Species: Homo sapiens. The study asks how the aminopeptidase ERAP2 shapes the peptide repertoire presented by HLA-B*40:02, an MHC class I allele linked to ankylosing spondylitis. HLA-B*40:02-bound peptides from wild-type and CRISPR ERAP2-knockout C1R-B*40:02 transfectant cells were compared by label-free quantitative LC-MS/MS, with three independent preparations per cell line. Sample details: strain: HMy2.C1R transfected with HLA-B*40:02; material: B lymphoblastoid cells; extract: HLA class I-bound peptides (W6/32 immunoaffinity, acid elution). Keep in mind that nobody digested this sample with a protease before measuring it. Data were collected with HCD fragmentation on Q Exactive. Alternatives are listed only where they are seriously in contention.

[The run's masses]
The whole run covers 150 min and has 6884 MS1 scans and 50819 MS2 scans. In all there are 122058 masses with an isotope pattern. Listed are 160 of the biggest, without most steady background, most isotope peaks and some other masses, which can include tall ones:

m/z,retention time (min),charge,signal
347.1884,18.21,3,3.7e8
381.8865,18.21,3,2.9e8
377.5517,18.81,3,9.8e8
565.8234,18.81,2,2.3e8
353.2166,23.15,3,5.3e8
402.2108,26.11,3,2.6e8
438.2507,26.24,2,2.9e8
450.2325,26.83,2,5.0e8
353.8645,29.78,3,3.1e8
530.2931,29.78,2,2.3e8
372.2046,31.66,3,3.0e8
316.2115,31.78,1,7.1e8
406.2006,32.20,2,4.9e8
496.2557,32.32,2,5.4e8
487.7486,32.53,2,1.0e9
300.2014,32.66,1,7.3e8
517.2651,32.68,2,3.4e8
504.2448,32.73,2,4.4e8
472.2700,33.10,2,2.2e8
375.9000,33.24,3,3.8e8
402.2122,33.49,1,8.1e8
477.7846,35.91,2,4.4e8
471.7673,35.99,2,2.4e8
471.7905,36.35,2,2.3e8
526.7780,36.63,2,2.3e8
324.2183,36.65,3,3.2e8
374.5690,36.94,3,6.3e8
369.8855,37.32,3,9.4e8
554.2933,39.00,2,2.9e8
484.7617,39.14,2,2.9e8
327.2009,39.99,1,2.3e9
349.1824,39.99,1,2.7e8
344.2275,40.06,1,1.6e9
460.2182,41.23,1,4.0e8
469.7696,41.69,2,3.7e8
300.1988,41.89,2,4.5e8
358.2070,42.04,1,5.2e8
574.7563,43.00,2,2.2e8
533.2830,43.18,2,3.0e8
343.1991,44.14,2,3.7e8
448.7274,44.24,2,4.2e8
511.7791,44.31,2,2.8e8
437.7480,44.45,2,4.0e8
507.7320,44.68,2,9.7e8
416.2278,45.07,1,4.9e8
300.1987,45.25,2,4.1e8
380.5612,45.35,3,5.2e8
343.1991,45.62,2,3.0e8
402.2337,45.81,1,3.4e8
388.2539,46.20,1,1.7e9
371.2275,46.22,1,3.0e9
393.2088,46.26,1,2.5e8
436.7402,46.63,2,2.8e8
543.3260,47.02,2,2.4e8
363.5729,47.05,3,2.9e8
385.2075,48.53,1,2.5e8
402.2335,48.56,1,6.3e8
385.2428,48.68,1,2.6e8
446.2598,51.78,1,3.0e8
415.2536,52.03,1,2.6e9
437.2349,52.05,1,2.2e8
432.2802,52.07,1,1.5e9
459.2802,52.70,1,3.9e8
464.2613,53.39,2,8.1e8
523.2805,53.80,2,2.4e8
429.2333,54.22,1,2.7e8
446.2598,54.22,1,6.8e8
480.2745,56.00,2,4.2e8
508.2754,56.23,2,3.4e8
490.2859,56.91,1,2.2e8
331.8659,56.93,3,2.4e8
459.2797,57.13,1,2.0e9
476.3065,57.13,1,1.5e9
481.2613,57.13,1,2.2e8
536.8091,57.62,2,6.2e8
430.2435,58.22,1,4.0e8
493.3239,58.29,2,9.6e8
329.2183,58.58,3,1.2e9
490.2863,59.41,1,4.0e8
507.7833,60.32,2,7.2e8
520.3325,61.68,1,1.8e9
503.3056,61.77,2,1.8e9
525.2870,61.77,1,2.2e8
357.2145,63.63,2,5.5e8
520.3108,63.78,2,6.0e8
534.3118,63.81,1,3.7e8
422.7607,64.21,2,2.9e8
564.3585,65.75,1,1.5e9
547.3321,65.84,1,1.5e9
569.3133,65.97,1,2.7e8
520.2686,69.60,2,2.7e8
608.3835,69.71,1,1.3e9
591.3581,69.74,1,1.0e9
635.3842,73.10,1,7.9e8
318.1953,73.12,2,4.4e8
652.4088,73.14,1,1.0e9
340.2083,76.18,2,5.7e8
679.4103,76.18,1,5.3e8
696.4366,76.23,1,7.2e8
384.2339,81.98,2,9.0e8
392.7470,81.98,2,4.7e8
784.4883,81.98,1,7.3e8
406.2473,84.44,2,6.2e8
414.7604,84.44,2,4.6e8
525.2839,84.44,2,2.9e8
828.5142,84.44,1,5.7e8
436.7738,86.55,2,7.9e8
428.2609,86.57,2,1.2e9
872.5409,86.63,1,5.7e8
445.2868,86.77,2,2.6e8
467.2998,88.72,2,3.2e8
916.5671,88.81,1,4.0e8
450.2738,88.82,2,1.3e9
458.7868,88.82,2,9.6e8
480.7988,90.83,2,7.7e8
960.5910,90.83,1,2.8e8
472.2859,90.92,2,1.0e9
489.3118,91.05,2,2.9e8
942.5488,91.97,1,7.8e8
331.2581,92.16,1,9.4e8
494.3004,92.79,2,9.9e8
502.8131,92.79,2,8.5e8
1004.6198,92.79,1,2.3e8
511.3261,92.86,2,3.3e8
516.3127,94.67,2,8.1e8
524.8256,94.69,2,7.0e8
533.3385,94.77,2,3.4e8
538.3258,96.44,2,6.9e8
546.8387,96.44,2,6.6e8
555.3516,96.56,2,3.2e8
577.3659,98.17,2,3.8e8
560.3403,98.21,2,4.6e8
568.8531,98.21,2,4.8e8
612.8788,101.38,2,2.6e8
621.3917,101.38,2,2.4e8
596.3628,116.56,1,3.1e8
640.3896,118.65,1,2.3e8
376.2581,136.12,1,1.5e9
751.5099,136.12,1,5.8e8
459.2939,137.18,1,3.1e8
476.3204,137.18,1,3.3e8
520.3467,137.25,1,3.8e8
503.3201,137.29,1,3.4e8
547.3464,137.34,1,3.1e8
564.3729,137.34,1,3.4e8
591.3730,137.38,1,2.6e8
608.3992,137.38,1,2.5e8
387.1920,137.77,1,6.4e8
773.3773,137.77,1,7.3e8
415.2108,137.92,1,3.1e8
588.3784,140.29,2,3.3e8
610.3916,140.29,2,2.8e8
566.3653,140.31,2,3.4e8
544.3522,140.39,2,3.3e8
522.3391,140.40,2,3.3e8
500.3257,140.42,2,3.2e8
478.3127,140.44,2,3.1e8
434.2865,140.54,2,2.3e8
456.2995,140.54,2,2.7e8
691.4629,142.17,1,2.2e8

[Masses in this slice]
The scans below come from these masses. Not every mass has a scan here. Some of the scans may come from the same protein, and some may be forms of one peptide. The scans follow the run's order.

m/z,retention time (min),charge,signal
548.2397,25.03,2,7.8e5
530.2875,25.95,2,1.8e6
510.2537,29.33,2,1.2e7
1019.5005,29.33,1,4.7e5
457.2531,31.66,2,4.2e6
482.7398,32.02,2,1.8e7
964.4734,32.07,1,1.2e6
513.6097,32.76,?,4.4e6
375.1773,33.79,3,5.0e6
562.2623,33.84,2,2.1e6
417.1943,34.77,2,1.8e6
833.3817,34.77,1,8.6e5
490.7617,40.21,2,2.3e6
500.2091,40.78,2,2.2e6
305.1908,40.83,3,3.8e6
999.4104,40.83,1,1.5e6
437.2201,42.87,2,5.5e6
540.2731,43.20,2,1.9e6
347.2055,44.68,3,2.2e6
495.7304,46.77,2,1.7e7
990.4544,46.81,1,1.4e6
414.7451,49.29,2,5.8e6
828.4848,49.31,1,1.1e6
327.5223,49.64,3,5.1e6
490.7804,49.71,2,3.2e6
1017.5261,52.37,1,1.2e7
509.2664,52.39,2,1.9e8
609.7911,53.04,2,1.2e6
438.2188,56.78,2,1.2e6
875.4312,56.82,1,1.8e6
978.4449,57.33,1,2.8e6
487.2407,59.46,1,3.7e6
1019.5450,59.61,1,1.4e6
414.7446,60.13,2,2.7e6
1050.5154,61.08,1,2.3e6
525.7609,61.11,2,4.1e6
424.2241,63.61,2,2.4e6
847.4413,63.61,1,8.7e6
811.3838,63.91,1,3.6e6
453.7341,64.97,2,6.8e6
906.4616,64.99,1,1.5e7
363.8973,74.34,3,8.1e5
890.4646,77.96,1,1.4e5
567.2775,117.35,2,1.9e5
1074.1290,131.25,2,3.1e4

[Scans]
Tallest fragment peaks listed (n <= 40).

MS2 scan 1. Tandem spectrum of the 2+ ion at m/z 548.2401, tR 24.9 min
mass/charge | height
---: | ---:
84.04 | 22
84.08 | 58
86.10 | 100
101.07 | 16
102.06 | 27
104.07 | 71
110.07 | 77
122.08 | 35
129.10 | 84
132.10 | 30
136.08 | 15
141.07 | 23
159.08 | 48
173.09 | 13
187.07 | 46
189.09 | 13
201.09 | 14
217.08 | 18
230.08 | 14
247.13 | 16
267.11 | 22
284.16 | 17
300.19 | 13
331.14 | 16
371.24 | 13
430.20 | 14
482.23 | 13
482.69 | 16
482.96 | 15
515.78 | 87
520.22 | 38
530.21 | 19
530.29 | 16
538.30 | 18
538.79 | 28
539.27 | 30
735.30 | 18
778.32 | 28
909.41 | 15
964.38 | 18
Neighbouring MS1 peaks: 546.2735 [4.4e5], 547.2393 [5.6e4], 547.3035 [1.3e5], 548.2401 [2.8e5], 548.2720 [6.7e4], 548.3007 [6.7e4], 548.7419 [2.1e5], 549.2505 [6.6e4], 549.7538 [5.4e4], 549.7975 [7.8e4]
Hits: {"GESRTGM[Oxidation]NDL": "almost certain"}
Fragment matches:
immonium L/I: 86.10
a2+: 159.08
b2+: 187.07
y1+: 132.10
immonium E: 102.06
immonium E-H2O: 84.04
b9+: 964.38
b7+: 735.30
b9++: 482.69
y2+: 247.13
y8+: 909.41
b4+: 430.20

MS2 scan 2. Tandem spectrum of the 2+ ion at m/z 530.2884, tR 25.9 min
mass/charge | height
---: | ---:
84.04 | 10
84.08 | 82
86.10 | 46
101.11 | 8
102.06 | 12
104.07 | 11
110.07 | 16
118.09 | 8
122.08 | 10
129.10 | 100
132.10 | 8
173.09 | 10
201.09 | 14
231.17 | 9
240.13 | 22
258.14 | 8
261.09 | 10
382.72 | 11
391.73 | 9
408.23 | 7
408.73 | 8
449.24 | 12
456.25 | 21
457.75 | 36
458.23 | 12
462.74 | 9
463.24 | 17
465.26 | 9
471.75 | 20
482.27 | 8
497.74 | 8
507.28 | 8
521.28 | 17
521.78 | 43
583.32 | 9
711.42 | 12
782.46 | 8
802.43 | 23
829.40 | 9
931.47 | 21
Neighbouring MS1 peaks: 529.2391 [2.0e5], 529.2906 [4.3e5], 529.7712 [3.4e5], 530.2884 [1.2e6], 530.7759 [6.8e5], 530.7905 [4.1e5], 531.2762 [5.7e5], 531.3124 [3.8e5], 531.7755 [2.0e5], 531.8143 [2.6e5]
Hits: {"KEAEKENLV": "almost certain"}
Fragment matches:
immonium K-NH3: 84.08
immonium L/I: 86.10
precursor-NH3++: 521.78
y7+: 802.43
b2-H2O+: 240.13
y8+: 931.47
b8++: 471.75
precursor-H2O++: 521.28
b8-NH3++: 463.24
internal-EA: 201.09
immonium E: 102.06
internal-EA-CO: 173.09
immonium E-H2O: 84.04
y2+: 231.17
b8-H2O++: 462.74
b7+: 829.40
a1+: 101.11
b2+: 258.14
y1+: 118.09
Looks chimeric with: REPVTKAEM (2+), giving b4+ 482.27, b5+ 583.32, b6+ 711.42, b7+ 782.46

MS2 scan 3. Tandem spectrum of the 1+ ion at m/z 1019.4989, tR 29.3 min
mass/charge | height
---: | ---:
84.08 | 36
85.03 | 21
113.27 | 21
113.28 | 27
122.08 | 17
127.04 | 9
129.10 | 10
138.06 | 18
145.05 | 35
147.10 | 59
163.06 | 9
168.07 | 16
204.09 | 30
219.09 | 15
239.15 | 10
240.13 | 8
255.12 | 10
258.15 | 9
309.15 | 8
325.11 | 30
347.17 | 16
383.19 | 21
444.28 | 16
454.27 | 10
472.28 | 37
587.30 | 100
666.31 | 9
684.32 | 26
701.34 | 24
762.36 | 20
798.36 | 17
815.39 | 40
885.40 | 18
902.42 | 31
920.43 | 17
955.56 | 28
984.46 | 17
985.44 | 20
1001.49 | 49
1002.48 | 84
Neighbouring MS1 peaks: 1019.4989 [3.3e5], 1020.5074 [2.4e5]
Hits: {"KETIDNNSV": "almost certain"}
Fragment matches:
b5+: 587.30
precursor-NH3+: 1002.48
precursor-H2O+: 1001.49
b7+: 815.39
b4+: 472.28
immonium K-NH3: 84.08
b8+: 902.42
b6-NH3+: 684.32
b6+: 701.34
y7+: 762.36
b8-NH3+: 885.40
b7-NH3+: 798.36
a4+: 444.28
b4-H2O+: 454.27
b2+: 258.15

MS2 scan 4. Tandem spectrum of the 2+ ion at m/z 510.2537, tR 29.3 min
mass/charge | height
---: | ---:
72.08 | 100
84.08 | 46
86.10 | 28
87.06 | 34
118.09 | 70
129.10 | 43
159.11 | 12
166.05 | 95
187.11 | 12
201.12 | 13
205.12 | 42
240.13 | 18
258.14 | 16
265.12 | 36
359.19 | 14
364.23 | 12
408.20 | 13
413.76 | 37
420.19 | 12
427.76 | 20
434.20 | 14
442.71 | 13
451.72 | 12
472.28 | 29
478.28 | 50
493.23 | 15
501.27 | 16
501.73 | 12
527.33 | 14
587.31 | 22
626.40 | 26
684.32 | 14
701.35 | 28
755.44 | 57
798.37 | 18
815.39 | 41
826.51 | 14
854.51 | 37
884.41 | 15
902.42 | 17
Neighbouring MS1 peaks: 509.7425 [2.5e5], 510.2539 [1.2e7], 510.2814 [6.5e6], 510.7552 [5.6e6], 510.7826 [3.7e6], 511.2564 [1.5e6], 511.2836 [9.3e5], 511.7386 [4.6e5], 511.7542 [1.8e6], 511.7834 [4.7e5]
The same neutral mass as scan 3, at another charge and at about the same time. Shared peaks include that scan's b2+, b4+, b5+, b6+, b7+ and b8+.
Hits: {"KETIDNNSV": "almost certain"}
Fragment matches:
immonium V: 72.08
y1+: 118.09
immonium K-NH3: 84.08
y2+: 205.12
b7+: 815.39
immonium N: 87.06
b4+: 472.28
b6+: 701.35
immonium L/I: 86.10
b5+: 587.31
b2-H2O+: 240.13
b7-NH3+: 798.37
b8+: 902.42
b2+: 258.14
b8-H2O+: 884.41
b6-NH3+: 684.32
b3+: 359.19
b8-H2O++: 442.71
b7++: 408.20
b8++: 451.72
y2-H2O+: 187.11
precursor-NH3++: 501.73

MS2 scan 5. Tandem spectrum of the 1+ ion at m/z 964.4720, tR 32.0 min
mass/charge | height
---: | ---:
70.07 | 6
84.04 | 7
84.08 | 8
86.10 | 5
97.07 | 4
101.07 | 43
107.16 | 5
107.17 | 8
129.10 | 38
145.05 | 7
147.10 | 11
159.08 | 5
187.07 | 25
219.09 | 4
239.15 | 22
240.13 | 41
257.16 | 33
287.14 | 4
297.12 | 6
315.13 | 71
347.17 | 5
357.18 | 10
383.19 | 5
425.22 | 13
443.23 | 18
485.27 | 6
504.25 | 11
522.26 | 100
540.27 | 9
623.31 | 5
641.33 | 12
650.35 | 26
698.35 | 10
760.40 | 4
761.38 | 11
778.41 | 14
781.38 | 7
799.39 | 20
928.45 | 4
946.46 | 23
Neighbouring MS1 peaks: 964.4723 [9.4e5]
Hits: {"GEQKPTGTF": "almost certain"}
Fragment matches:
y5+: 522.26
b3+: 315.13
immonium Q: 101.07
internal-QK: 257.16
y6+: 650.35
b2+: 187.07
precursor-H2O+: 946.46
b8+: 799.39
b4+: 443.23
y7+: 778.41
b4-H2O+: 425.22
b6+: 641.33
y5-H2O+: 504.25
y7-NH3+: 761.38
internal-PTGT: 357.18
b7+: 698.35
b5+: 540.27
immonium K-NH3: 84.08
b8-H2O+: 781.38
immonium E-H2O: 84.04
immonium P: 70.07
a2+: 159.08
b6-H2O+: 623.31
a3+: 287.14
y7-H2O+: 760.40

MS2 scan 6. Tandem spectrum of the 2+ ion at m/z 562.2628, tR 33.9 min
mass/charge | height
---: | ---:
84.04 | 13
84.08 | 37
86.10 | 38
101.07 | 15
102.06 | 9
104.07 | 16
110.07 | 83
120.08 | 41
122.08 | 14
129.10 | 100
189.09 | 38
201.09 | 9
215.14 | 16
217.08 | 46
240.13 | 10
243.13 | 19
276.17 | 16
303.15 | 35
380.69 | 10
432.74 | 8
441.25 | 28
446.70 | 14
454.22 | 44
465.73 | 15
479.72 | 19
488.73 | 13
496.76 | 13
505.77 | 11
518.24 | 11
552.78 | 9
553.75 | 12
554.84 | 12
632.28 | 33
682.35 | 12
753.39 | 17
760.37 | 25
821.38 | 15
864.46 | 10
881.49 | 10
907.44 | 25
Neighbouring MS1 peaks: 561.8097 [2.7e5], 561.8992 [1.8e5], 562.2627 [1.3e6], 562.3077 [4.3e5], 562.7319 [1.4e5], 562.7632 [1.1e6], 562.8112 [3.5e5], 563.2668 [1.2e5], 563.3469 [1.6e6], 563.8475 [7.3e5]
Hits: {"SEFKNSQHF": "almost certain"}
Fragment matches:
immonium H: 110.07
b2+: 217.08
y7++: 454.22
immonium F: 120.08
a2+: 189.09
immonium K-NH3: 84.08
y2+: 303.15
y5+: 632.28
y6+: 760.37
y7+: 907.44
b8++: 479.72
internal-FK: 276.17
b7+: 821.38
immonium Q: 101.07
immonium E-H2O: 84.04
precursor-NH3++: 553.75
y4+: 518.24
y6++: 380.69
immonium E: 102.06

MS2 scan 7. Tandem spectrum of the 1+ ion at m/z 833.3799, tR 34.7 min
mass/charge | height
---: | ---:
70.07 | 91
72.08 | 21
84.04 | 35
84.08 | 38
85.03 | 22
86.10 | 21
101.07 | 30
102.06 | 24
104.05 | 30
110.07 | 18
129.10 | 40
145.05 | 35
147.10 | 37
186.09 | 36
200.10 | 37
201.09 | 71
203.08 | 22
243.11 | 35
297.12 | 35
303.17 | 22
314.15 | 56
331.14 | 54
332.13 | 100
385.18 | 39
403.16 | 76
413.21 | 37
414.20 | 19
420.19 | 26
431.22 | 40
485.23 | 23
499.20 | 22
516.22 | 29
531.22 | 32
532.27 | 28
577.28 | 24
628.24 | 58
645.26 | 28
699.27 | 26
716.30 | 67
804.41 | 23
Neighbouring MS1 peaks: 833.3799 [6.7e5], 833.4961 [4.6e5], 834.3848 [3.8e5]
Hits: {"AEMAQNAV": "almost certain"}
Fragment matches:
b3+: 332.13
b4+: 403.16
b2+: 201.09
b7+: 716.30
b6-NH3+: 628.24
internal-AQN: 314.15
internal-MAQ: 331.14
y4+: 431.22
internal-AQNA: 385.18
y4-H2O+: 413.21
internal-AQ: 200.10
internal-NA: 186.09
internal-QN: 243.11
immonium E-H2O: 84.04
b5+: 531.22
immonium M: 104.05
immonium Q: 101.07
b6+: 645.26
b7-NH3+: 699.27
immonium E: 102.06
y5-NH3+: 485.23
internal-MA: 203.08
y3+: 303.17
immonium V: 72.08
y4-NH3+: 414.20

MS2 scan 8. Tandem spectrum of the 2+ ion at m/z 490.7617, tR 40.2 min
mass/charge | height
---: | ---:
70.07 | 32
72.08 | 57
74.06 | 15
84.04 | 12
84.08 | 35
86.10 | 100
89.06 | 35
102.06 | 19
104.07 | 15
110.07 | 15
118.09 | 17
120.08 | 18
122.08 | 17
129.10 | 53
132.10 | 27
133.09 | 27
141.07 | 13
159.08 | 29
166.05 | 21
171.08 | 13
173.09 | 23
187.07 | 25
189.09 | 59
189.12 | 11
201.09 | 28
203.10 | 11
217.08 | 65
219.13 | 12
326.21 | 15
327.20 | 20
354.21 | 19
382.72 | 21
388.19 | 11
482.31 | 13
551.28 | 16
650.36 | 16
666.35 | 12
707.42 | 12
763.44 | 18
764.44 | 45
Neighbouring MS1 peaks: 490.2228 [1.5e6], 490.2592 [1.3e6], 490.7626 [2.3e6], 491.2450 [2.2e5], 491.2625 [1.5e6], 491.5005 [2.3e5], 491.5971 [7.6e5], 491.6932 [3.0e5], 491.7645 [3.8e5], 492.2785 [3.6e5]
Hits: {"SEGPQRPPL": "almost certain"}
Fragment matches:
immonium L/I: 86.10
b2+: 217.08
a2+: 189.09
y7+: 764.44
immonium P: 70.07
internal-EG-CO: 159.08
y1+: 132.10
internal-EG: 187.07
y7++: 382.72
y6++: 354.21
immonium E: 102.06
y3+: 326.21
y6+: 707.42
immonium E-H2O: 84.04

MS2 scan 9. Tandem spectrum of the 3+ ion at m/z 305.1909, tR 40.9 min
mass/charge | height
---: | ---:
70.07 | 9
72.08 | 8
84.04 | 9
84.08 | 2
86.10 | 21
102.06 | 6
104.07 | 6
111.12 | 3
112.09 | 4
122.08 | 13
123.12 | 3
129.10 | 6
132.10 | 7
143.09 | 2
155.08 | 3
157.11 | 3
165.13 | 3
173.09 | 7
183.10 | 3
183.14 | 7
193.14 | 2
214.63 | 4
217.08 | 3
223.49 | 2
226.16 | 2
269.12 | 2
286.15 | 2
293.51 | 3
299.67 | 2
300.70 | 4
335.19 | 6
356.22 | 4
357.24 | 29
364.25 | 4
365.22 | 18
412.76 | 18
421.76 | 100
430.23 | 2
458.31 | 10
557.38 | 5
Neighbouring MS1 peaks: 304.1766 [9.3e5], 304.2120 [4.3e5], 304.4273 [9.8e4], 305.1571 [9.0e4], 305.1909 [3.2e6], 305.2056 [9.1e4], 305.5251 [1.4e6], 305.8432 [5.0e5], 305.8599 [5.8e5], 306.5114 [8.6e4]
Hits: {"AERGVRII": "about even", "AERVRVAL": "about even"}
Fragment matches for the first candidate:
y7++: 421.76
y6++: 357.24
immonium L/I: 86.10
y7-H2O++: 412.76
immonium E-H2O: 84.04
immonium V: 72.08
y1+: 132.10
a2+: 173.09
immonium E: 102.06
b6++: 335.19
y5+: 557.38
immonium R-NH3: 112.09
internal-ER: 286.15

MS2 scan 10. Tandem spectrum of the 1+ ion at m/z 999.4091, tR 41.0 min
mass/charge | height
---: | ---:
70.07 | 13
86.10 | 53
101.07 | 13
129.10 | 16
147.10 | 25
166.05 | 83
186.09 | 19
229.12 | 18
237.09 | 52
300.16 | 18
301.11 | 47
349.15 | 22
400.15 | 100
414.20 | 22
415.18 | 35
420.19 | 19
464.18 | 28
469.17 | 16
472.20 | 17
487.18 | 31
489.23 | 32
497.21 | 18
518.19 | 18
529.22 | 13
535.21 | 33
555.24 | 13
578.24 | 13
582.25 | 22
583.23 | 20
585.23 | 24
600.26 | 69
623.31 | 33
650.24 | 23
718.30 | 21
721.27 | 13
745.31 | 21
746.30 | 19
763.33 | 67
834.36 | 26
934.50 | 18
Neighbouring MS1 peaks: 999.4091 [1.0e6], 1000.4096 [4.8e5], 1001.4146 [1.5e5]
Hits: {"ADIDGQYAM[Oxidation]": "almost certain"}
Fragment matches:
y3+: 400.15
y1+: 166.05
b6+: 600.26
b7+: 763.33
immonium L/I: 86.10
y2+: 237.09
internal-DGQ: 301.11
b4+: 415.18
internal-DGQY: 464.18
b8+: 834.36
y5+: 585.23
internal-IDGQ: 414.20
b6-H2O+: 582.25
internal-GQY: 349.15
b7-H2O+: 745.31
b6-NH3+: 583.23
internal-GQ: 186.09
b7-NH3+: 746.30
internal-GQYA: 420.19
internal-DI: 229.12
b3+: 300.16
b5+: 472.20
immonium Q: 101.07

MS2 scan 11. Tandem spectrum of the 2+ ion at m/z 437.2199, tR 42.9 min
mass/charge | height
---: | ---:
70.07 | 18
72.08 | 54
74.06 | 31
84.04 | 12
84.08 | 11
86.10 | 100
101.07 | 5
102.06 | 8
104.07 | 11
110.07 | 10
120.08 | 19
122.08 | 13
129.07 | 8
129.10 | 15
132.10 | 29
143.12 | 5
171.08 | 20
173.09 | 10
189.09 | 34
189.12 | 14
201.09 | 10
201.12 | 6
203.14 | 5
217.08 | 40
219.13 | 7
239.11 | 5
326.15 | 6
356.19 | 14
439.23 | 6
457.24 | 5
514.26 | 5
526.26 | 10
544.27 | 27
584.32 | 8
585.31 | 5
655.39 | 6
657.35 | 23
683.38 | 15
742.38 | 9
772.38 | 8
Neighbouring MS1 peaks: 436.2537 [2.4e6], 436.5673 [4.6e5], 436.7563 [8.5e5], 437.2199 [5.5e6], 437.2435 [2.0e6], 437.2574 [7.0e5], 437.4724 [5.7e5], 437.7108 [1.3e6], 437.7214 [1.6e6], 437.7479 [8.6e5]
Hits: {"TDISTHSL": "almost certain"}
Fragment matches:
immonium L/I: 86.10
b2+: 217.08
a2+: 189.09
a1+: 74.06
y1+: 132.10
y5+: 544.27
y3+: 356.19
immonium H: 110.07
y5-H2O+: 526.26
y7+: 772.38
y2+: 219.13
y4-H2O+: 439.23
y2-H2O+: 201.12
internal-STH: 326.15
y4+: 457.24
internal-TH: 239.11

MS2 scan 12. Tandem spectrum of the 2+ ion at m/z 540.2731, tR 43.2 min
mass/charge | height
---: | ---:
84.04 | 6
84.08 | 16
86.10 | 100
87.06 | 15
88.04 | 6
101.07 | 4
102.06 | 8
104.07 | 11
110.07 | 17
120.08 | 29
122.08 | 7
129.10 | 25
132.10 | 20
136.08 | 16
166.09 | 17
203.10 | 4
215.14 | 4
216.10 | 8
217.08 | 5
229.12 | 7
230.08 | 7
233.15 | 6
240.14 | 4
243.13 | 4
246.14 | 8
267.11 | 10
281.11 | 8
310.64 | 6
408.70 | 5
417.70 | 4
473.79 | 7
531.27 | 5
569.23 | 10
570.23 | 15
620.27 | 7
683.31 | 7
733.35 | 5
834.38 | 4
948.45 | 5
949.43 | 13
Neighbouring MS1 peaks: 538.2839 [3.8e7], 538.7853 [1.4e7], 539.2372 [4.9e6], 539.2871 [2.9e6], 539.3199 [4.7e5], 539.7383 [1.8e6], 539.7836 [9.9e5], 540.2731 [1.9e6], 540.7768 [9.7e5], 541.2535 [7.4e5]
Hits: {"KESQM[Oxidation]LTNL": "almost certain"}
Fragment matches:
immonium L/I: 86.10
y1+: 132.10
immonium K-NH3: 84.08
immonium N: 87.06
y2+: 246.14
immonium E: 102.06
y2-NH3+: 229.12
b5+: 620.27
immonium E-H2O: 84.04
b5++: 310.64
b6+: 733.35
b8+: 948.45
b7-H2O++: 408.70
immonium Q: 101.07
b7++: 417.70
b2-H2O+: 240.14

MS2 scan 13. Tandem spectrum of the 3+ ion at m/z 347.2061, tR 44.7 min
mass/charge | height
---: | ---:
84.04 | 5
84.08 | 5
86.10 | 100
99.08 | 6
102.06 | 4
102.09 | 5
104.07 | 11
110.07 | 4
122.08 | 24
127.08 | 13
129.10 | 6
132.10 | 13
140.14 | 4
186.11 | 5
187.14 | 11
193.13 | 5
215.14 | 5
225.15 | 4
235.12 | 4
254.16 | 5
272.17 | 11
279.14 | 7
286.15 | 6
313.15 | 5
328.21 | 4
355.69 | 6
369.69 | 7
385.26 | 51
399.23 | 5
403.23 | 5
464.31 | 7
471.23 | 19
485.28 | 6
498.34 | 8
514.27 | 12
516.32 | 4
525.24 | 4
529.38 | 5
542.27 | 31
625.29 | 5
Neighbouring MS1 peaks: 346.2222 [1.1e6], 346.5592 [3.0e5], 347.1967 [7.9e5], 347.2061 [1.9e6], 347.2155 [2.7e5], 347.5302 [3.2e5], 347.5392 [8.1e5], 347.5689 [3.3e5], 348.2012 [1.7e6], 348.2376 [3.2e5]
Hits: {"REQGAIPRL": "almost certain"}
Fragment matches:
immonium L/I: 86.10
y3+: 385.26
b5+: 542.27
b4+: 471.23
y1+: 132.10
a5+: 514.27
y4+: 498.34
b2+: 286.15
immonium E-H2O: 84.04
internal-PR: 254.16
y3++: 193.13
immonium E: 102.06
b5-NH3+: 525.24

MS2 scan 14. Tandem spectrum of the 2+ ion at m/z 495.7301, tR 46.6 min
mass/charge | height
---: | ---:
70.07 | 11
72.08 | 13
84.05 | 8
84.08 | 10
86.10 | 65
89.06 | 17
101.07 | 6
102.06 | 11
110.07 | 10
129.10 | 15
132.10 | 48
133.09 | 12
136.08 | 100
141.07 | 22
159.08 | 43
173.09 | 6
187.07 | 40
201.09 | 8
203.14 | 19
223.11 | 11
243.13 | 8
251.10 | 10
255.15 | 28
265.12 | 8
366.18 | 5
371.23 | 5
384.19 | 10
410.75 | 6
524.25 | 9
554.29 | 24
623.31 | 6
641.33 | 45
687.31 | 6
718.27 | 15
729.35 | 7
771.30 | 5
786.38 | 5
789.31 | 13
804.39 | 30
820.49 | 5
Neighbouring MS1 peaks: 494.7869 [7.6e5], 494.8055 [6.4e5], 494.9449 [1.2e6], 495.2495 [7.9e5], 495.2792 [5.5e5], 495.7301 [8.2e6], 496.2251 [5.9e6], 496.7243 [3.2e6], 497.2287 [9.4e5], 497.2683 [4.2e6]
Hits: {"GEYSGIEHV": "almost certain"}
Fragment matches:
immonium Y: 136.08
immonium L/I: 86.10
y6+: 641.33
a2+: 159.08
b2+: 187.07
y7+: 804.39
y2+: 255.15
y5+: 554.29
immonium V: 72.08
immonium E: 102.06
internal-YS-CO: 223.11
y3+: 384.19
immonium H: 110.07
internal-YS: 251.10
immonium E-H2O: 84.05
internal-IE: 243.13
y6-H2O+: 623.31
y7-H2O+: 786.38
y3-H2O+: 366.18

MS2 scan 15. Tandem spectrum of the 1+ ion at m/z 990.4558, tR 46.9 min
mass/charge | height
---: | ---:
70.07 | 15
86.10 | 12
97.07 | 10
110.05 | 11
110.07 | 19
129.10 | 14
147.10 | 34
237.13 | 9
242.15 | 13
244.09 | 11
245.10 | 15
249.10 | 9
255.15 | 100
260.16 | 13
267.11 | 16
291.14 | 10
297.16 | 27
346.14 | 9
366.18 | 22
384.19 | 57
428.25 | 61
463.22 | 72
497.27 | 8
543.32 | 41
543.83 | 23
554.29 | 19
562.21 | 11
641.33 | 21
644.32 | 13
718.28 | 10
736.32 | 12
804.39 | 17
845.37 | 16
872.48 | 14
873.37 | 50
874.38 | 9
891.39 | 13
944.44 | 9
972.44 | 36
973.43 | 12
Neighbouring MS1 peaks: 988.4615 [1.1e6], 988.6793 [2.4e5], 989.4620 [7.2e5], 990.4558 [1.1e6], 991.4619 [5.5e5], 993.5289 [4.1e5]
Same neutral mass as scan 14, at another charge and at about the same time. The peaks in common include that scan's y2+, y3+, y5+, y6+ and y7+.
Hits: {"GEYSGIEHV": "almost certain"}
Fragment matches:
y2+: 255.15
y3+: 384.19
b8+: 873.37
precursor-H2O+: 972.44
y3-H2O+: 366.18
y6+: 641.33
immonium H: 110.07
y5+: 554.29
y7+: 804.39
a8+: 845.37
internal-EH: 267.11
immonium L/I: 86.10
b7+: 736.32
precursor-NH3+: 973.43
internal-EH-H2O: 249.10
y2-H2O+: 237.13
y4+: 497.27

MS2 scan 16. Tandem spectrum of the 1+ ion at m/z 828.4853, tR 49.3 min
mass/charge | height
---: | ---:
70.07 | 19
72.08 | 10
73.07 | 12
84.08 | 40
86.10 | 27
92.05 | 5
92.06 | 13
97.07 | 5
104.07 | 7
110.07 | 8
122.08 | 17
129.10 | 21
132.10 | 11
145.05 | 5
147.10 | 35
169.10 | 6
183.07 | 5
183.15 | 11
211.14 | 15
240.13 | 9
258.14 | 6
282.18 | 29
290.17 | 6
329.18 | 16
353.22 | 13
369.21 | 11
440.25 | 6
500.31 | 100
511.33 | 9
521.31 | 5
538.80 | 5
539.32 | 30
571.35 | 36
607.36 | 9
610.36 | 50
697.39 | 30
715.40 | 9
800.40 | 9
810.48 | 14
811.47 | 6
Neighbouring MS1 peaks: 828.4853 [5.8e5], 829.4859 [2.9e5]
Hits: {"KEAPIASL": "almost certain"}
Fragment matches:
y5+: 500.31
b6+: 610.36
immonium K-NH3: 84.08
y6+: 571.35
b5+: 539.32
b7+: 697.39
internal-API: 282.18
immonium L/I: 86.10
immonium P: 70.07
b3+: 329.18
internal-PI: 211.14
precursor-H2O+: 810.48
internal-APIA: 353.22
y1+: 132.10
internal-PI-CO: 183.15
internal-PIAS: 369.21
b2+: 258.14
y3+: 290.17
internal-AP: 169.10
b5-H2O+: 521.31

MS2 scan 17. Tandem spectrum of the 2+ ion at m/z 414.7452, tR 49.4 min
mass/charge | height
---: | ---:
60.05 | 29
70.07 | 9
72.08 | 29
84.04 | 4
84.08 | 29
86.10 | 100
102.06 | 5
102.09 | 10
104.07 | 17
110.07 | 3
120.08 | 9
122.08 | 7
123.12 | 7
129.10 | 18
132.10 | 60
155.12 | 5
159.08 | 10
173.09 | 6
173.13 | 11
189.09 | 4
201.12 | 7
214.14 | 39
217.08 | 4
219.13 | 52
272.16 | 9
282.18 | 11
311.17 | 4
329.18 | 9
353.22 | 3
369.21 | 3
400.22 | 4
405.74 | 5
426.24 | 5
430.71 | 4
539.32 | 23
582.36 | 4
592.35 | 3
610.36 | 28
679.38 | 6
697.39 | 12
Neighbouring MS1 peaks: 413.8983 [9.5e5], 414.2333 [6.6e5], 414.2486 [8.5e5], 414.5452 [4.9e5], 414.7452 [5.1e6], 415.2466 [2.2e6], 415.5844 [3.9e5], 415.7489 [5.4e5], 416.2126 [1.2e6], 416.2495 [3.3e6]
The same neutral mass as scan 16, at another charge and at about the same time. The peaks in common include that scan's b3+, b5+, b6+, b7+ and y1+.
Hits: {"KEAPIASL": "highly likely"}
Fragment matches:
immonium L/I: 86.10
y1+: 132.10
y2+: 219.13
immonium K-NH3: 84.08
immonium S: 60.05
b6+: 610.36
b5+: 539.32
b7+: 697.39
internal-API: 282.18
internal-AS: 159.08
y3-H2O+: 272.16
immonium P: 70.07
b3+: 329.18
y2-H2O+: 201.12
b7-H2O+: 679.38
b4+: 426.24
precursor-H2O++: 405.74
immonium E: 102.06
a6+: 582.36
immonium E-H2O: 84.04
b3-H2O+: 311.17
internal-PIAS: 369.21
internal-APIA: 353.22
b6-H2O+: 592.35

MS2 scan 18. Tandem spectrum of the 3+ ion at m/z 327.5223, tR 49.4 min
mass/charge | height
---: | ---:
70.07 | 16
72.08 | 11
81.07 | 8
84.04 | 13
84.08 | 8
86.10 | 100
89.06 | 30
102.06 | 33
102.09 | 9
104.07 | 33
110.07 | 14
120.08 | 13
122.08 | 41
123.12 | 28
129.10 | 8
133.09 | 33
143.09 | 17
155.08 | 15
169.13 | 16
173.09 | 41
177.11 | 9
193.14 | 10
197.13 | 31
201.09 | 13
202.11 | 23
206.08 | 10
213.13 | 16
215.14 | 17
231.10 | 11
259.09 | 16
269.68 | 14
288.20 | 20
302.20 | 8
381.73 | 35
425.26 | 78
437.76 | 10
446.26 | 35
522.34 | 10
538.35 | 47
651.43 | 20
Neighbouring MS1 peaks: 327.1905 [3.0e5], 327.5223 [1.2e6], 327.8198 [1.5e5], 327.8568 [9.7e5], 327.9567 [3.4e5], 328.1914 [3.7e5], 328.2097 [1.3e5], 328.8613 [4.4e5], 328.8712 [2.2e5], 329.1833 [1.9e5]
Hits: {"AEELIHRL": "almost certain"}
Fragment matches:
immonium L/I: 86.10
y3+: 425.26
y4+: 538.35
a2+: 173.09
y6-H2O++: 381.73
y7-H2O++: 446.26
immonium E: 102.06
y5+: 651.43
y2+: 288.20
y3++: 213.13
internal-EE: 259.09
y4++: 269.68
immonium H: 110.07
b2+: 201.09
immonium E-H2O: 84.04
internal-EE-CO: 231.10

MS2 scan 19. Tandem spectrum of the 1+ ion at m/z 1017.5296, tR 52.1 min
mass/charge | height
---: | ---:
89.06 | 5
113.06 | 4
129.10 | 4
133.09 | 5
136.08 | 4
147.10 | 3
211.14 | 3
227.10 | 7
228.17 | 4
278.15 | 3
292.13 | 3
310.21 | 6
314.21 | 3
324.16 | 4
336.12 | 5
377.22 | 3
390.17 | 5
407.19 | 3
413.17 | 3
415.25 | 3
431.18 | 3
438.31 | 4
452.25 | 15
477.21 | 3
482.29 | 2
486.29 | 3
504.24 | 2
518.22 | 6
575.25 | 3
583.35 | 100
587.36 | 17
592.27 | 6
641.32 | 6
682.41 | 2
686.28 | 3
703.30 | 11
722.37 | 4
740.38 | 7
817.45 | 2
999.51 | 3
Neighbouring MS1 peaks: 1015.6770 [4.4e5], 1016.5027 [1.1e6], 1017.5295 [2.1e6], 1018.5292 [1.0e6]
Hits: {"AETEPIVKM": "almost certain"}
Fragment matches:
y5+: 587.36
b7+: 740.38
b6+: 641.32
b7-H2O+: 722.37
y3+: 377.22
precursor-H2O+: 999.51
b4+: 431.18
y2+: 278.15
b4-H2O+: 413.17
y7+: 817.45
Looks chimeric with: GDYVPPEKL (1+), giving b3+ 336.12, y4+ 486.29, y5+ 583.35, y6+ 682.41

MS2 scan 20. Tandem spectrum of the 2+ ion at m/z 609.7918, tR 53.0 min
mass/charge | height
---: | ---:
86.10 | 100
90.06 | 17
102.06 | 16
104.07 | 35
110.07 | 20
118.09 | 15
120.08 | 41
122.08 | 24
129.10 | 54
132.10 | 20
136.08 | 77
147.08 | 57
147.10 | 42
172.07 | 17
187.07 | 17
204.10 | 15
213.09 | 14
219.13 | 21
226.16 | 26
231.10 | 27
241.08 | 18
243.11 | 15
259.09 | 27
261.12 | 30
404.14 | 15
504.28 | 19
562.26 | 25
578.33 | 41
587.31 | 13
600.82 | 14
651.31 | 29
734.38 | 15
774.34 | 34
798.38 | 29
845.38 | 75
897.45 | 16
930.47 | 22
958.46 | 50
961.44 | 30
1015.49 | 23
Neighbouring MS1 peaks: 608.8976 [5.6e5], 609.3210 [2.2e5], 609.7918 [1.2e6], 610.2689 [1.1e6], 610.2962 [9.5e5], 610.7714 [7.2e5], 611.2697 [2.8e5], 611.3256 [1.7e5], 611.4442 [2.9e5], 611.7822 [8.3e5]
Hits: {"REFEPDAIGGGA": "almost certain"}
Fragment matches:
immonium L/I: 86.10
b7+: 845.38
y2+: 147.08
b8+: 958.46
immonium F: 120.08
b6+: 774.34
y4+: 261.12
b4+: 562.26
b9+: 1015.49
a8+: 930.47
y1+: 90.06
internal-GGG: 172.07
immonium E: 102.06
y4-H2O+: 243.11
y3+: 204.10

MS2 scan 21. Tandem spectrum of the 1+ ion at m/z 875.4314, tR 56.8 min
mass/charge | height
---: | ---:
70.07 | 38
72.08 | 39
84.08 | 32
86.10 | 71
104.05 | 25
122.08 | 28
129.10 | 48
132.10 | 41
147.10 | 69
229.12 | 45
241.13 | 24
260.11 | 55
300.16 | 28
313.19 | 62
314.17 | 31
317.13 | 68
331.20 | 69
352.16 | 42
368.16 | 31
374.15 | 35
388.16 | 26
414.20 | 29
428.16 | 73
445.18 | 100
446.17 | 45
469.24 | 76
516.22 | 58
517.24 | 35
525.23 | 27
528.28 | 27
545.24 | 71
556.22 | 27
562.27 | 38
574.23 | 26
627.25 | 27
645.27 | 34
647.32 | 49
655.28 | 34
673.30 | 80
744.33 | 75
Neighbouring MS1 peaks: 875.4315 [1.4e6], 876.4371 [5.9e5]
Hits: {"VEAGGMQAL": "almost certain"}
Fragment matches:
b7+: 673.30
b8+: 744.33
b6+: 545.24
immonium L/I: 86.10
y3+: 331.20
internal-GMQ: 317.13
y3-H2O+: 313.19
y7+: 647.32
b2+: 229.12
y1+: 132.10
immonium V: 72.08
internal-GGMQ: 374.15
a6+: 517.24
b7-H2O+: 655.28
b5+: 414.20
b3+: 300.16
immonium M: 104.05

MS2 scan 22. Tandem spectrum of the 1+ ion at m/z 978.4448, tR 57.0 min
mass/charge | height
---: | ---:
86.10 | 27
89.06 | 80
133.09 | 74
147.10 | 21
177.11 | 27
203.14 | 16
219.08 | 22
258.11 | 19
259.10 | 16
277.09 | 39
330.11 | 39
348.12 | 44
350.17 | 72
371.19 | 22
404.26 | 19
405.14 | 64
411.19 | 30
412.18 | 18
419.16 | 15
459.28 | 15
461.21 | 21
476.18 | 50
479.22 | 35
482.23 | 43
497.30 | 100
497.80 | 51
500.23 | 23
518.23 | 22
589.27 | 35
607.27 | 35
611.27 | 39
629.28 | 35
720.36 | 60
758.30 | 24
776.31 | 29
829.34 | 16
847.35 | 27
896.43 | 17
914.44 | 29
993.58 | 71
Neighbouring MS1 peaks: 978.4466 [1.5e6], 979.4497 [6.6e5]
Hits: {"EEIGAEM[Oxidation]AL": "almost certain"}
Fragment matches:
y3+: 350.17
internal-GAEM[Oxidation]: 405.14
y7+: 720.36
internal-AEM[Oxidation]: 348.12
b5-H2O+: 482.23
b6-H2O+: 611.27
internal-EM[Oxidation]: 277.09
internal-AEM[Oxidation]-H2O: 330.11
b6+: 629.28
y6+: 607.27
y4+: 479.22
y6-H2O+: 589.27
b4-H2O+: 411.19
b7+: 776.31
precursor-CH4SO+: 914.44
b8+: 847.35
immonium L/I: 86.10
b7-H2O+: 758.30
b5+: 500.23
internal-EIGA: 371.19
internal-M[Oxidation]A: 219.08
y4-H2O+: 461.21
internal-GAE: 258.11
b8-H2O+: 829.34
y2+: 203.14
b2+: 259.10
internal-AEM[Oxidation]A: 419.16

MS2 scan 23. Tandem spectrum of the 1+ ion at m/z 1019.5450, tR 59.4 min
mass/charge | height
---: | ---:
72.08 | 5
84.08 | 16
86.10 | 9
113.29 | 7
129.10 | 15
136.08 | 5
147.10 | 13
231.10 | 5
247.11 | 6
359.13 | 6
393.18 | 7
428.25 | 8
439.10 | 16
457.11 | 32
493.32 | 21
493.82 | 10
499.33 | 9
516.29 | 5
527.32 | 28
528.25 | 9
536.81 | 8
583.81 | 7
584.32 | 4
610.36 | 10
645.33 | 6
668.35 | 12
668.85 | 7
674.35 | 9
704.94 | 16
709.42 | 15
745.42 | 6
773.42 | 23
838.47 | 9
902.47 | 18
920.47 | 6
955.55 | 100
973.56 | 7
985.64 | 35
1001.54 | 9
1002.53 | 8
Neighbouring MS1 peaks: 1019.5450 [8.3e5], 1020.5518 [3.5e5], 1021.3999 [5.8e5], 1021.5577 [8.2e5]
Hits: {"KEGLVM[Oxidation]VEV": "almost certain"}
Fragment matches:
precursor-CH4SO+: 955.55
b5+: 527.32
b7+: 773.42
b8+: 902.47
immonium K-NH3: 84.08
b7-CH4SO+: 709.42
precursor-H2O+: 1001.54
b6+: 674.35
immonium L/I: 86.10
a5+: 499.33
precursor-NH3+: 1002.53
b4+: 428.25
a7+: 745.42
immonium V: 72.08

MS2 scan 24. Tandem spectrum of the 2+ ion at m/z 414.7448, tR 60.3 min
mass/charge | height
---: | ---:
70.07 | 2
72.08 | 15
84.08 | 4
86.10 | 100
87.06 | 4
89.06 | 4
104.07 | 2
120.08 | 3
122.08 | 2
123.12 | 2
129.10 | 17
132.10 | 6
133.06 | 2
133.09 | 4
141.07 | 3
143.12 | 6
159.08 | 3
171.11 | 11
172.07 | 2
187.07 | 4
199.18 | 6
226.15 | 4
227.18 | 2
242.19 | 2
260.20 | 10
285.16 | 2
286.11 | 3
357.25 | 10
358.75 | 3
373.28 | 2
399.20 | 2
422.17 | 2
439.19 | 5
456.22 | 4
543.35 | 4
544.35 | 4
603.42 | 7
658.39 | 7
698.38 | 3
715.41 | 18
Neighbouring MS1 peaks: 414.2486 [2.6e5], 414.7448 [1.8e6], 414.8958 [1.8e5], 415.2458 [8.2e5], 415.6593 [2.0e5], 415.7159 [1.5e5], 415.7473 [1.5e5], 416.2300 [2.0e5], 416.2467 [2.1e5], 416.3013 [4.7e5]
Hits: {"ADVSVPKL": "highly likely", "ADVVSPKI": "less likely"}
Fragment matches for the first candidate:
immonium L/I: 86.10
immonium V: 72.08
y2+: 260.20
y3+: 357.25
y1+: 132.10
internal-PK: 226.15
b2+: 187.07
immonium K-NH3: 84.08
y5+: 543.35
a2+: 159.08
immonium P: 70.07
y2-H2O+: 242.19

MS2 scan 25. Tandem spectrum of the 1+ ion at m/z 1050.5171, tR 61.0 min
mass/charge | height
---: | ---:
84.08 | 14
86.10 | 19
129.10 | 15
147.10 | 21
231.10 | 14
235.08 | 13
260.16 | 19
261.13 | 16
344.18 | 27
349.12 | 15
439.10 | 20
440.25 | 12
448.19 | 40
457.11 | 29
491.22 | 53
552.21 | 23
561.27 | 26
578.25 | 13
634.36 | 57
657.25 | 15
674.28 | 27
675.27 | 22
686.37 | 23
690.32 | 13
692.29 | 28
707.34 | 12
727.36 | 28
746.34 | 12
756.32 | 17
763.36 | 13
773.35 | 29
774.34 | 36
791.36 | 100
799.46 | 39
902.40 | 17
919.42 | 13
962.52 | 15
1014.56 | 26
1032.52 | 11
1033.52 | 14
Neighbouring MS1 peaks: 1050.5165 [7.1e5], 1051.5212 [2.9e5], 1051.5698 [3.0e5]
Hits: {"TEIM[Oxidation]SNVQL": "almost certain"}
Fragment matches:
b7+: 791.36
b4+: 491.22
internal-M[Oxidation]SNV: 448.19
b7-NH3+: 774.34
b7-H2O+: 773.35
b6+: 692.29
b7-CH4SO+: 727.36
b6-H2O+: 674.28
b3+: 344.18
b6-NH3+: 675.27
y2+: 260.16
immonium L/I: 86.10
b8-NH3+: 902.40
internal-IM[Oxidation]: 261.13
internal-M[Oxidation]SN: 349.12
b2+: 231.10
b8+: 919.42
a7+: 763.36
b5+: 578.25
internal-M[Oxidation]S: 235.08
y6-NH3+: 690.32
y6+: 707.34

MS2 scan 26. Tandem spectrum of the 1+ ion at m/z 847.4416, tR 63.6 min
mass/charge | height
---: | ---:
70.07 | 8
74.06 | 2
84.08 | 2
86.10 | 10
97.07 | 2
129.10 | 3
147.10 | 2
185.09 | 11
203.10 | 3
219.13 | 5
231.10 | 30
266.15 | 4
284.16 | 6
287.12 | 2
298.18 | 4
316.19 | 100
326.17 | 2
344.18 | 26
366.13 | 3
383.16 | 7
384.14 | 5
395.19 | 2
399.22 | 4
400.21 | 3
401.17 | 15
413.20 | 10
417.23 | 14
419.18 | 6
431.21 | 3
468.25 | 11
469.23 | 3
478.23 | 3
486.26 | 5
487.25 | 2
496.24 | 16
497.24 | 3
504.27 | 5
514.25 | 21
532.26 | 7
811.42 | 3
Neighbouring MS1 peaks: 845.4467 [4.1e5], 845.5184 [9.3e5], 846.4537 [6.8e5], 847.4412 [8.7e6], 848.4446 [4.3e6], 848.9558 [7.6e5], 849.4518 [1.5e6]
Hits: {"TEISTPSL": "almost certain"}
Fragment matches:
y3+: 316.19
b2+: 231.10
b3+: 344.18
b5-H2O+: 514.25
y4+: 417.23
internal-PS: 185.09
b4-H2O+: 413.20
immonium L/I: 86.10
immonium P: 70.07
b5+: 532.26
y5+: 504.27
y2+: 219.13
y5-H2O+: 486.26
y3-H2O+: 298.18
y4-H2O+: 399.22
b4+: 431.21
a2+: 203.10
a1+: 74.06

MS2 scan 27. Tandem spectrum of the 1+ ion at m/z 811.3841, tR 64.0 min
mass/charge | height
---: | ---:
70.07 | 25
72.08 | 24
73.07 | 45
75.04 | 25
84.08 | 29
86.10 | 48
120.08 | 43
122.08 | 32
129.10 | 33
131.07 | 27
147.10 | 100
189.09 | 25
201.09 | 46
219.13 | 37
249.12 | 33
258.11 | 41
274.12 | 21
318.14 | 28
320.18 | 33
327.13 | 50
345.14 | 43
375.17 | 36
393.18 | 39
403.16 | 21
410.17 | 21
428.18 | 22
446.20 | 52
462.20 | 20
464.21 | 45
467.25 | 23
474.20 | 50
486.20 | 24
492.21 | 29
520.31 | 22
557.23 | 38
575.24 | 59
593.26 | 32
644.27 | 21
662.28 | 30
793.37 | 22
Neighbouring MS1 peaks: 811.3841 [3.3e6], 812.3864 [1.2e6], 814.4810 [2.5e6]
Hits: {"AEGSFTSL": "almost certain"}
Fragment matches:
b6-H2O+: 575.24
b4-H2O+: 327.13
b5-H2O+: 474.20
immonium L/I: 86.10
b2+: 201.09
a5+: 464.21
immonium F: 120.08
b4+: 345.14
b3+: 258.11
internal-GSFT: 393.18
y2+: 219.13
internal-FT: 249.12
y3+: 320.18
b6+: 593.26
b7-H2O+: 662.28
b5+: 492.21
internal-TS: 189.09
y4+: 467.25
precursor-H2O+: 793.37

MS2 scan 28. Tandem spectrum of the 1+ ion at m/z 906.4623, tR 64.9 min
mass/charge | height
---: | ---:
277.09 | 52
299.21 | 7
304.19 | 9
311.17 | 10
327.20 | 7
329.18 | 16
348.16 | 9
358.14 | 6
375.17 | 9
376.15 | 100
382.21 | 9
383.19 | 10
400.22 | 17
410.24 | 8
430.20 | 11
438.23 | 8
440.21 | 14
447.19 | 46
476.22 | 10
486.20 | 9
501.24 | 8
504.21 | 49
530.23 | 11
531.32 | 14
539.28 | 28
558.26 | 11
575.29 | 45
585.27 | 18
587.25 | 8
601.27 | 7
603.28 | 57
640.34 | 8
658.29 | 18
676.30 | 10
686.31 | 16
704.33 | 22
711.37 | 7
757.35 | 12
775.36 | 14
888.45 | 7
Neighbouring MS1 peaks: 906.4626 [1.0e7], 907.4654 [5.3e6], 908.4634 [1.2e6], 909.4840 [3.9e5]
Hits: {"M[Oxidation]EVAGVTAL": "almost certain"}
Fragment matches:
b3+: 376.15
b6+: 603.28
b2+: 277.09
b5+: 504.21
b4+: 447.19
a6+: 575.29
b6-CH4SO+: 539.28
b7+: 704.33
b6-H2O+: 585.27
b7-H2O+: 686.31
internal-AGVT: 329.18
b5-CH4SO+: 440.21
b8+: 775.36
y6+: 531.32
b8-H2O+: 757.35
a5+: 476.22
b4-CH4SO+: 383.19
a3+: 348.16
y3+: 304.19
b5-H2O+: 486.20
b8-CH4SO+: 711.37
internal-VAGV: 327.20
precursor-H2O+: 888.45

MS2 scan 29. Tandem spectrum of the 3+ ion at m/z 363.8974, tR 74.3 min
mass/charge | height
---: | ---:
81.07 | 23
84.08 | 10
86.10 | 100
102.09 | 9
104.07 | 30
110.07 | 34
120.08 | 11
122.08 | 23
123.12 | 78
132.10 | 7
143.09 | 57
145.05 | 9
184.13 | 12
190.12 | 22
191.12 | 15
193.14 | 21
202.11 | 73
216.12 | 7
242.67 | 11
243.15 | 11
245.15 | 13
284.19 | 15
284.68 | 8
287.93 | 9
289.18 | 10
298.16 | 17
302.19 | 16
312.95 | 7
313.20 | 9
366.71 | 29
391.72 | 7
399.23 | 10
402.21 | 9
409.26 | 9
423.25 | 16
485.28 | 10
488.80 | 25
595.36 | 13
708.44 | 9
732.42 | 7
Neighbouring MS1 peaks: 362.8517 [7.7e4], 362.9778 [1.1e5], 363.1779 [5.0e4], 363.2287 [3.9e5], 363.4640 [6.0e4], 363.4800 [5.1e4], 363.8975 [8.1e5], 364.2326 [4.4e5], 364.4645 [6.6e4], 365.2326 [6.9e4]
Hits: {"LERLPVHLL": "almost certain"}
Fragment matches:
immonium L/I: 86.10
immonium H: 110.07
y8++: 488.80
b7++: 423.25
b3+: 399.23
b6+: 708.44
y1+: 132.10

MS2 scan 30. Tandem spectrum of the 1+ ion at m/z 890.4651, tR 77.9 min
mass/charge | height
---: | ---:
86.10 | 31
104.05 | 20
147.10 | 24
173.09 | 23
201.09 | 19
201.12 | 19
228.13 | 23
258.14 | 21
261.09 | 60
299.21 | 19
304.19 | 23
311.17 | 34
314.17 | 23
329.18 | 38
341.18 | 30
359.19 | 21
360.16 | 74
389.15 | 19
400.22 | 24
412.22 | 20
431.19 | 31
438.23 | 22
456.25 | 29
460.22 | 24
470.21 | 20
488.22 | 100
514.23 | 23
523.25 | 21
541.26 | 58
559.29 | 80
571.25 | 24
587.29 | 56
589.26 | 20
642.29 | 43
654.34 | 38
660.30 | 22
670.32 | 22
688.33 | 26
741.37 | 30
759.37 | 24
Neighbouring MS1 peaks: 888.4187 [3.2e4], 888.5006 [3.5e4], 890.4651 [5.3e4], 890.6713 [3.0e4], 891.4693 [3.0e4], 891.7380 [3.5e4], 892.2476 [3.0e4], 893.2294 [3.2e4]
Compared with scan 28, this peptide measures about 16.00 Da lighter. Recurring here: that scan's y3+. Moved by the same mass: that scan's b2+ to 261.09, b3+ to 360.16, b4+ to 431.19, b5+ to 488.22, b6+ to 587.29.
Hits: {"MEVAGVTAL": "almost certain"}
Fragment matches:
b5+: 488.22
b3+: 360.16
b2+: 261.09
b6+: 587.29
internal-AGVT: 329.18
b4+: 431.19
immonium L/I: 86.10
b7+: 688.33
a5+: 460.22
b8+: 759.37
y3+: 304.19
internal-VAG: 228.13
internal-TA: 173.09
b7-H2O+: 670.32
internal-GVT: 258.14
b5-H2O+: 470.21
immonium M: 104.05
internal-VT: 201.12

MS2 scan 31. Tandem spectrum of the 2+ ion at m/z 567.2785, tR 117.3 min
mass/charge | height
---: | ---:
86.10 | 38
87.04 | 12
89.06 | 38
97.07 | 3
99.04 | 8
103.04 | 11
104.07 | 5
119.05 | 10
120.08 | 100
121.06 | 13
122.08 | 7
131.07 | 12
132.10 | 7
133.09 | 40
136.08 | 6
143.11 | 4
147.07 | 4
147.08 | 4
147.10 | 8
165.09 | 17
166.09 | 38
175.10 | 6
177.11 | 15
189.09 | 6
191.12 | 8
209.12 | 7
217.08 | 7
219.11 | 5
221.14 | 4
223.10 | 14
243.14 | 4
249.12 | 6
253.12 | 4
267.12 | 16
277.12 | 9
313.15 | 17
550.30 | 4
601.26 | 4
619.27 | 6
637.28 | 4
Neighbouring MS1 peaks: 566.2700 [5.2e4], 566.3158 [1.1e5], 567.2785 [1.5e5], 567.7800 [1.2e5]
Hits: {"SEYGSIIAFF": "highly likely"}
Fragment matches:
immonium F: 120.08
immonium L/I: 86.10
y1+: 166.09
y2+: 313.15
internal-AF-CO: 191.12
b2+: 217.08
a2+: 189.09
b6-H2O+: 619.27
immonium Y: 136.08
internal-AF: 219.11
b6+: 637.28

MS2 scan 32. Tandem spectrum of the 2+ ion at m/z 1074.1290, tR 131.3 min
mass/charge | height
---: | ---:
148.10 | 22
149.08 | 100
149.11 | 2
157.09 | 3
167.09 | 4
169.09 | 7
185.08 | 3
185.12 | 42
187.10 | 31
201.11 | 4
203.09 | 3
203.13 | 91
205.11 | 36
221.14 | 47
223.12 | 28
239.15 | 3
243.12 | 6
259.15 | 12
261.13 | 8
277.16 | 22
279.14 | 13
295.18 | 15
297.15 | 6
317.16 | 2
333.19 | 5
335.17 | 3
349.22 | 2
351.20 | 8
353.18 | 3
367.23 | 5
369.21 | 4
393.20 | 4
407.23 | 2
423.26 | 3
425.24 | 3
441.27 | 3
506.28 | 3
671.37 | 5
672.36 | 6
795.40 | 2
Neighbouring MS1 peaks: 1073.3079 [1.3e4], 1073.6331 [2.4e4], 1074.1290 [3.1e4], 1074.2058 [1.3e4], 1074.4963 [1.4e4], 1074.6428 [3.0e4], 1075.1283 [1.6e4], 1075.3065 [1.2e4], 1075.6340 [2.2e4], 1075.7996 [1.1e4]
Hits: none found

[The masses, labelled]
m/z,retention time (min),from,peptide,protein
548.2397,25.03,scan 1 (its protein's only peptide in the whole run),GESRTGM[Oxidation]NDL,PARG (rests on one peptide)
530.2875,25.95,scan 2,KEAEKENLV,TPX2
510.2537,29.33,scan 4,KETIDNNSV,EIF3E
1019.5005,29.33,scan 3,KETIDNNSV,EIF3E
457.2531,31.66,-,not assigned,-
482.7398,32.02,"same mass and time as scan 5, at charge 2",GEQKPTGTF,NUP214
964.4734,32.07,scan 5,GEQKPTGTF,NUP214
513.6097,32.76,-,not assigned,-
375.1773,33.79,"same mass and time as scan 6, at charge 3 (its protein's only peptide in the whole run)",SEFKNSQHF,IFT46 (rests on one peptide)
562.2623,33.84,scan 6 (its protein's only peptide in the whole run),SEFKNSQHF,IFT46 (rests on one peptide)
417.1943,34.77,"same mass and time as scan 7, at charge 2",AEMAQNAV,CTNNB1
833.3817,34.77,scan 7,AEMAQNAV,CTNNB1
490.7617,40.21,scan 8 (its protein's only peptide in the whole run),SEGPQRPPL,ALPK2 (rests on one peptide)
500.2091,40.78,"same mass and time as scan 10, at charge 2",ADIDGQYAM[Oxidation],CTNNB1
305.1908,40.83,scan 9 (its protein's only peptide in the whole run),AERGVRII (uncertain),"PCDHGA7 (or a close relative), if the peptide is right (rests on one peptide)"
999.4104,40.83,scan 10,ADIDGQYAM[Oxidation],CTNNB1
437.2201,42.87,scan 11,TDISTHSL,BIRC6
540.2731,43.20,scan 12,KESQM[Oxidation]LTNL,CENPU
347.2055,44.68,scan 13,REQGAIPRL,CTNNB1
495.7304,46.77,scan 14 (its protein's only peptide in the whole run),GEYSGIEHV,IDH3A (rests on one peptide)
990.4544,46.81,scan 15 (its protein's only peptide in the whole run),GEYSGIEHV,IDH3A (rests on one peptide)
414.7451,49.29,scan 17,KEAPIASL,KDM4B
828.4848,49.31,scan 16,KEAPIASL,KDM4B
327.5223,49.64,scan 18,AEELIHRL,AXIN1
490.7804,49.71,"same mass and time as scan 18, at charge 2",AEELIHRL,AXIN1
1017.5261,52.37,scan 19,AETEPIVKM,EIF3E
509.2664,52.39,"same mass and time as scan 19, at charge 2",AETEPIVKM,EIF3E
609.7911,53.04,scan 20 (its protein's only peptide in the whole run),REFEPDAIGGGA,SCFD2 (rests on one peptide)
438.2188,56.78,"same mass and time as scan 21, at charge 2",VEAGGMQAL,CTNNB1 (or a close relative)
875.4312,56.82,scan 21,VEAGGMQAL,CTNNB1 (or a close relative)
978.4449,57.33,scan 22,EEIGAEM[Oxidation]AL,PSMD2
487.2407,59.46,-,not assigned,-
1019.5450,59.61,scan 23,KEGLVM[Oxidation]VEV,SND1
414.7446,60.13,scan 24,ADVSVPKL,AHNAK
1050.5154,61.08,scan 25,TEIM[Oxidation]SNVQL,PSMD2
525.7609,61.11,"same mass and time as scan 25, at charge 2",TEIM[Oxidation]SNVQL,PSMD2
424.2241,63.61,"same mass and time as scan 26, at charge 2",TEISTPSL,TASL
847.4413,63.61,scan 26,TEISTPSL,TASL
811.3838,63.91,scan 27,AEGSFTSL,BIRC6
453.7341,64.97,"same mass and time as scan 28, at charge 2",M[Oxidation]EVAGVTAL,PSMD2
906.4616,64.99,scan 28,M[Oxidation]EVAGVTAL,PSMD2
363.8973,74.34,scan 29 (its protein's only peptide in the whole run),LERLPVHLL,TAGAP (rests on one peptide)
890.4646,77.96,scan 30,MEVAGVTAL,PSMD2
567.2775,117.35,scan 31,SEYGSIIAFF,NUP214
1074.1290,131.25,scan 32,not assigned,-

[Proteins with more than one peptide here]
- Scans 3, 4 and 19: 2 peptides of Eukaryotic translation initiation factor 3 subunit E (EIF3E, P60228). These scans cover residues 86-94 and 193-201 of its 445 residues.
- Scans 5 and 31: 2 peptides of Nuclear pore complex protein Nup214 (NUP214, P35658). These scans cover residues 114-123 and 1939-1947 of its 2090 residues.
- Scans 7, 10, 13 and 21: 4 peptides of Catenin beta-1 (CTNNB1, P35222). These scans cover residues 80-88, 358-366, 478-485 and 528-536 of its 781 residues. 1 of the peptides could also come from a close relative.
- Scans 11 and 27: 2 peptides of Dual E2 ubiquitin-conjugating enzyme/E3 ubiquitin-protein ligase BIRC6 (BIRC6, Q9NR09). These scans cover residues 1550-1557 and 1835-1842 of its 4857 residues.
- Scans 22, 25, 28 and 30: 3 peptides of 26S proteasome non-ATPase regulatory subunit 2 (PSMD2, Q13200). These scans cover residues 318-326, 512-520 and 664-672 of its 908 residues.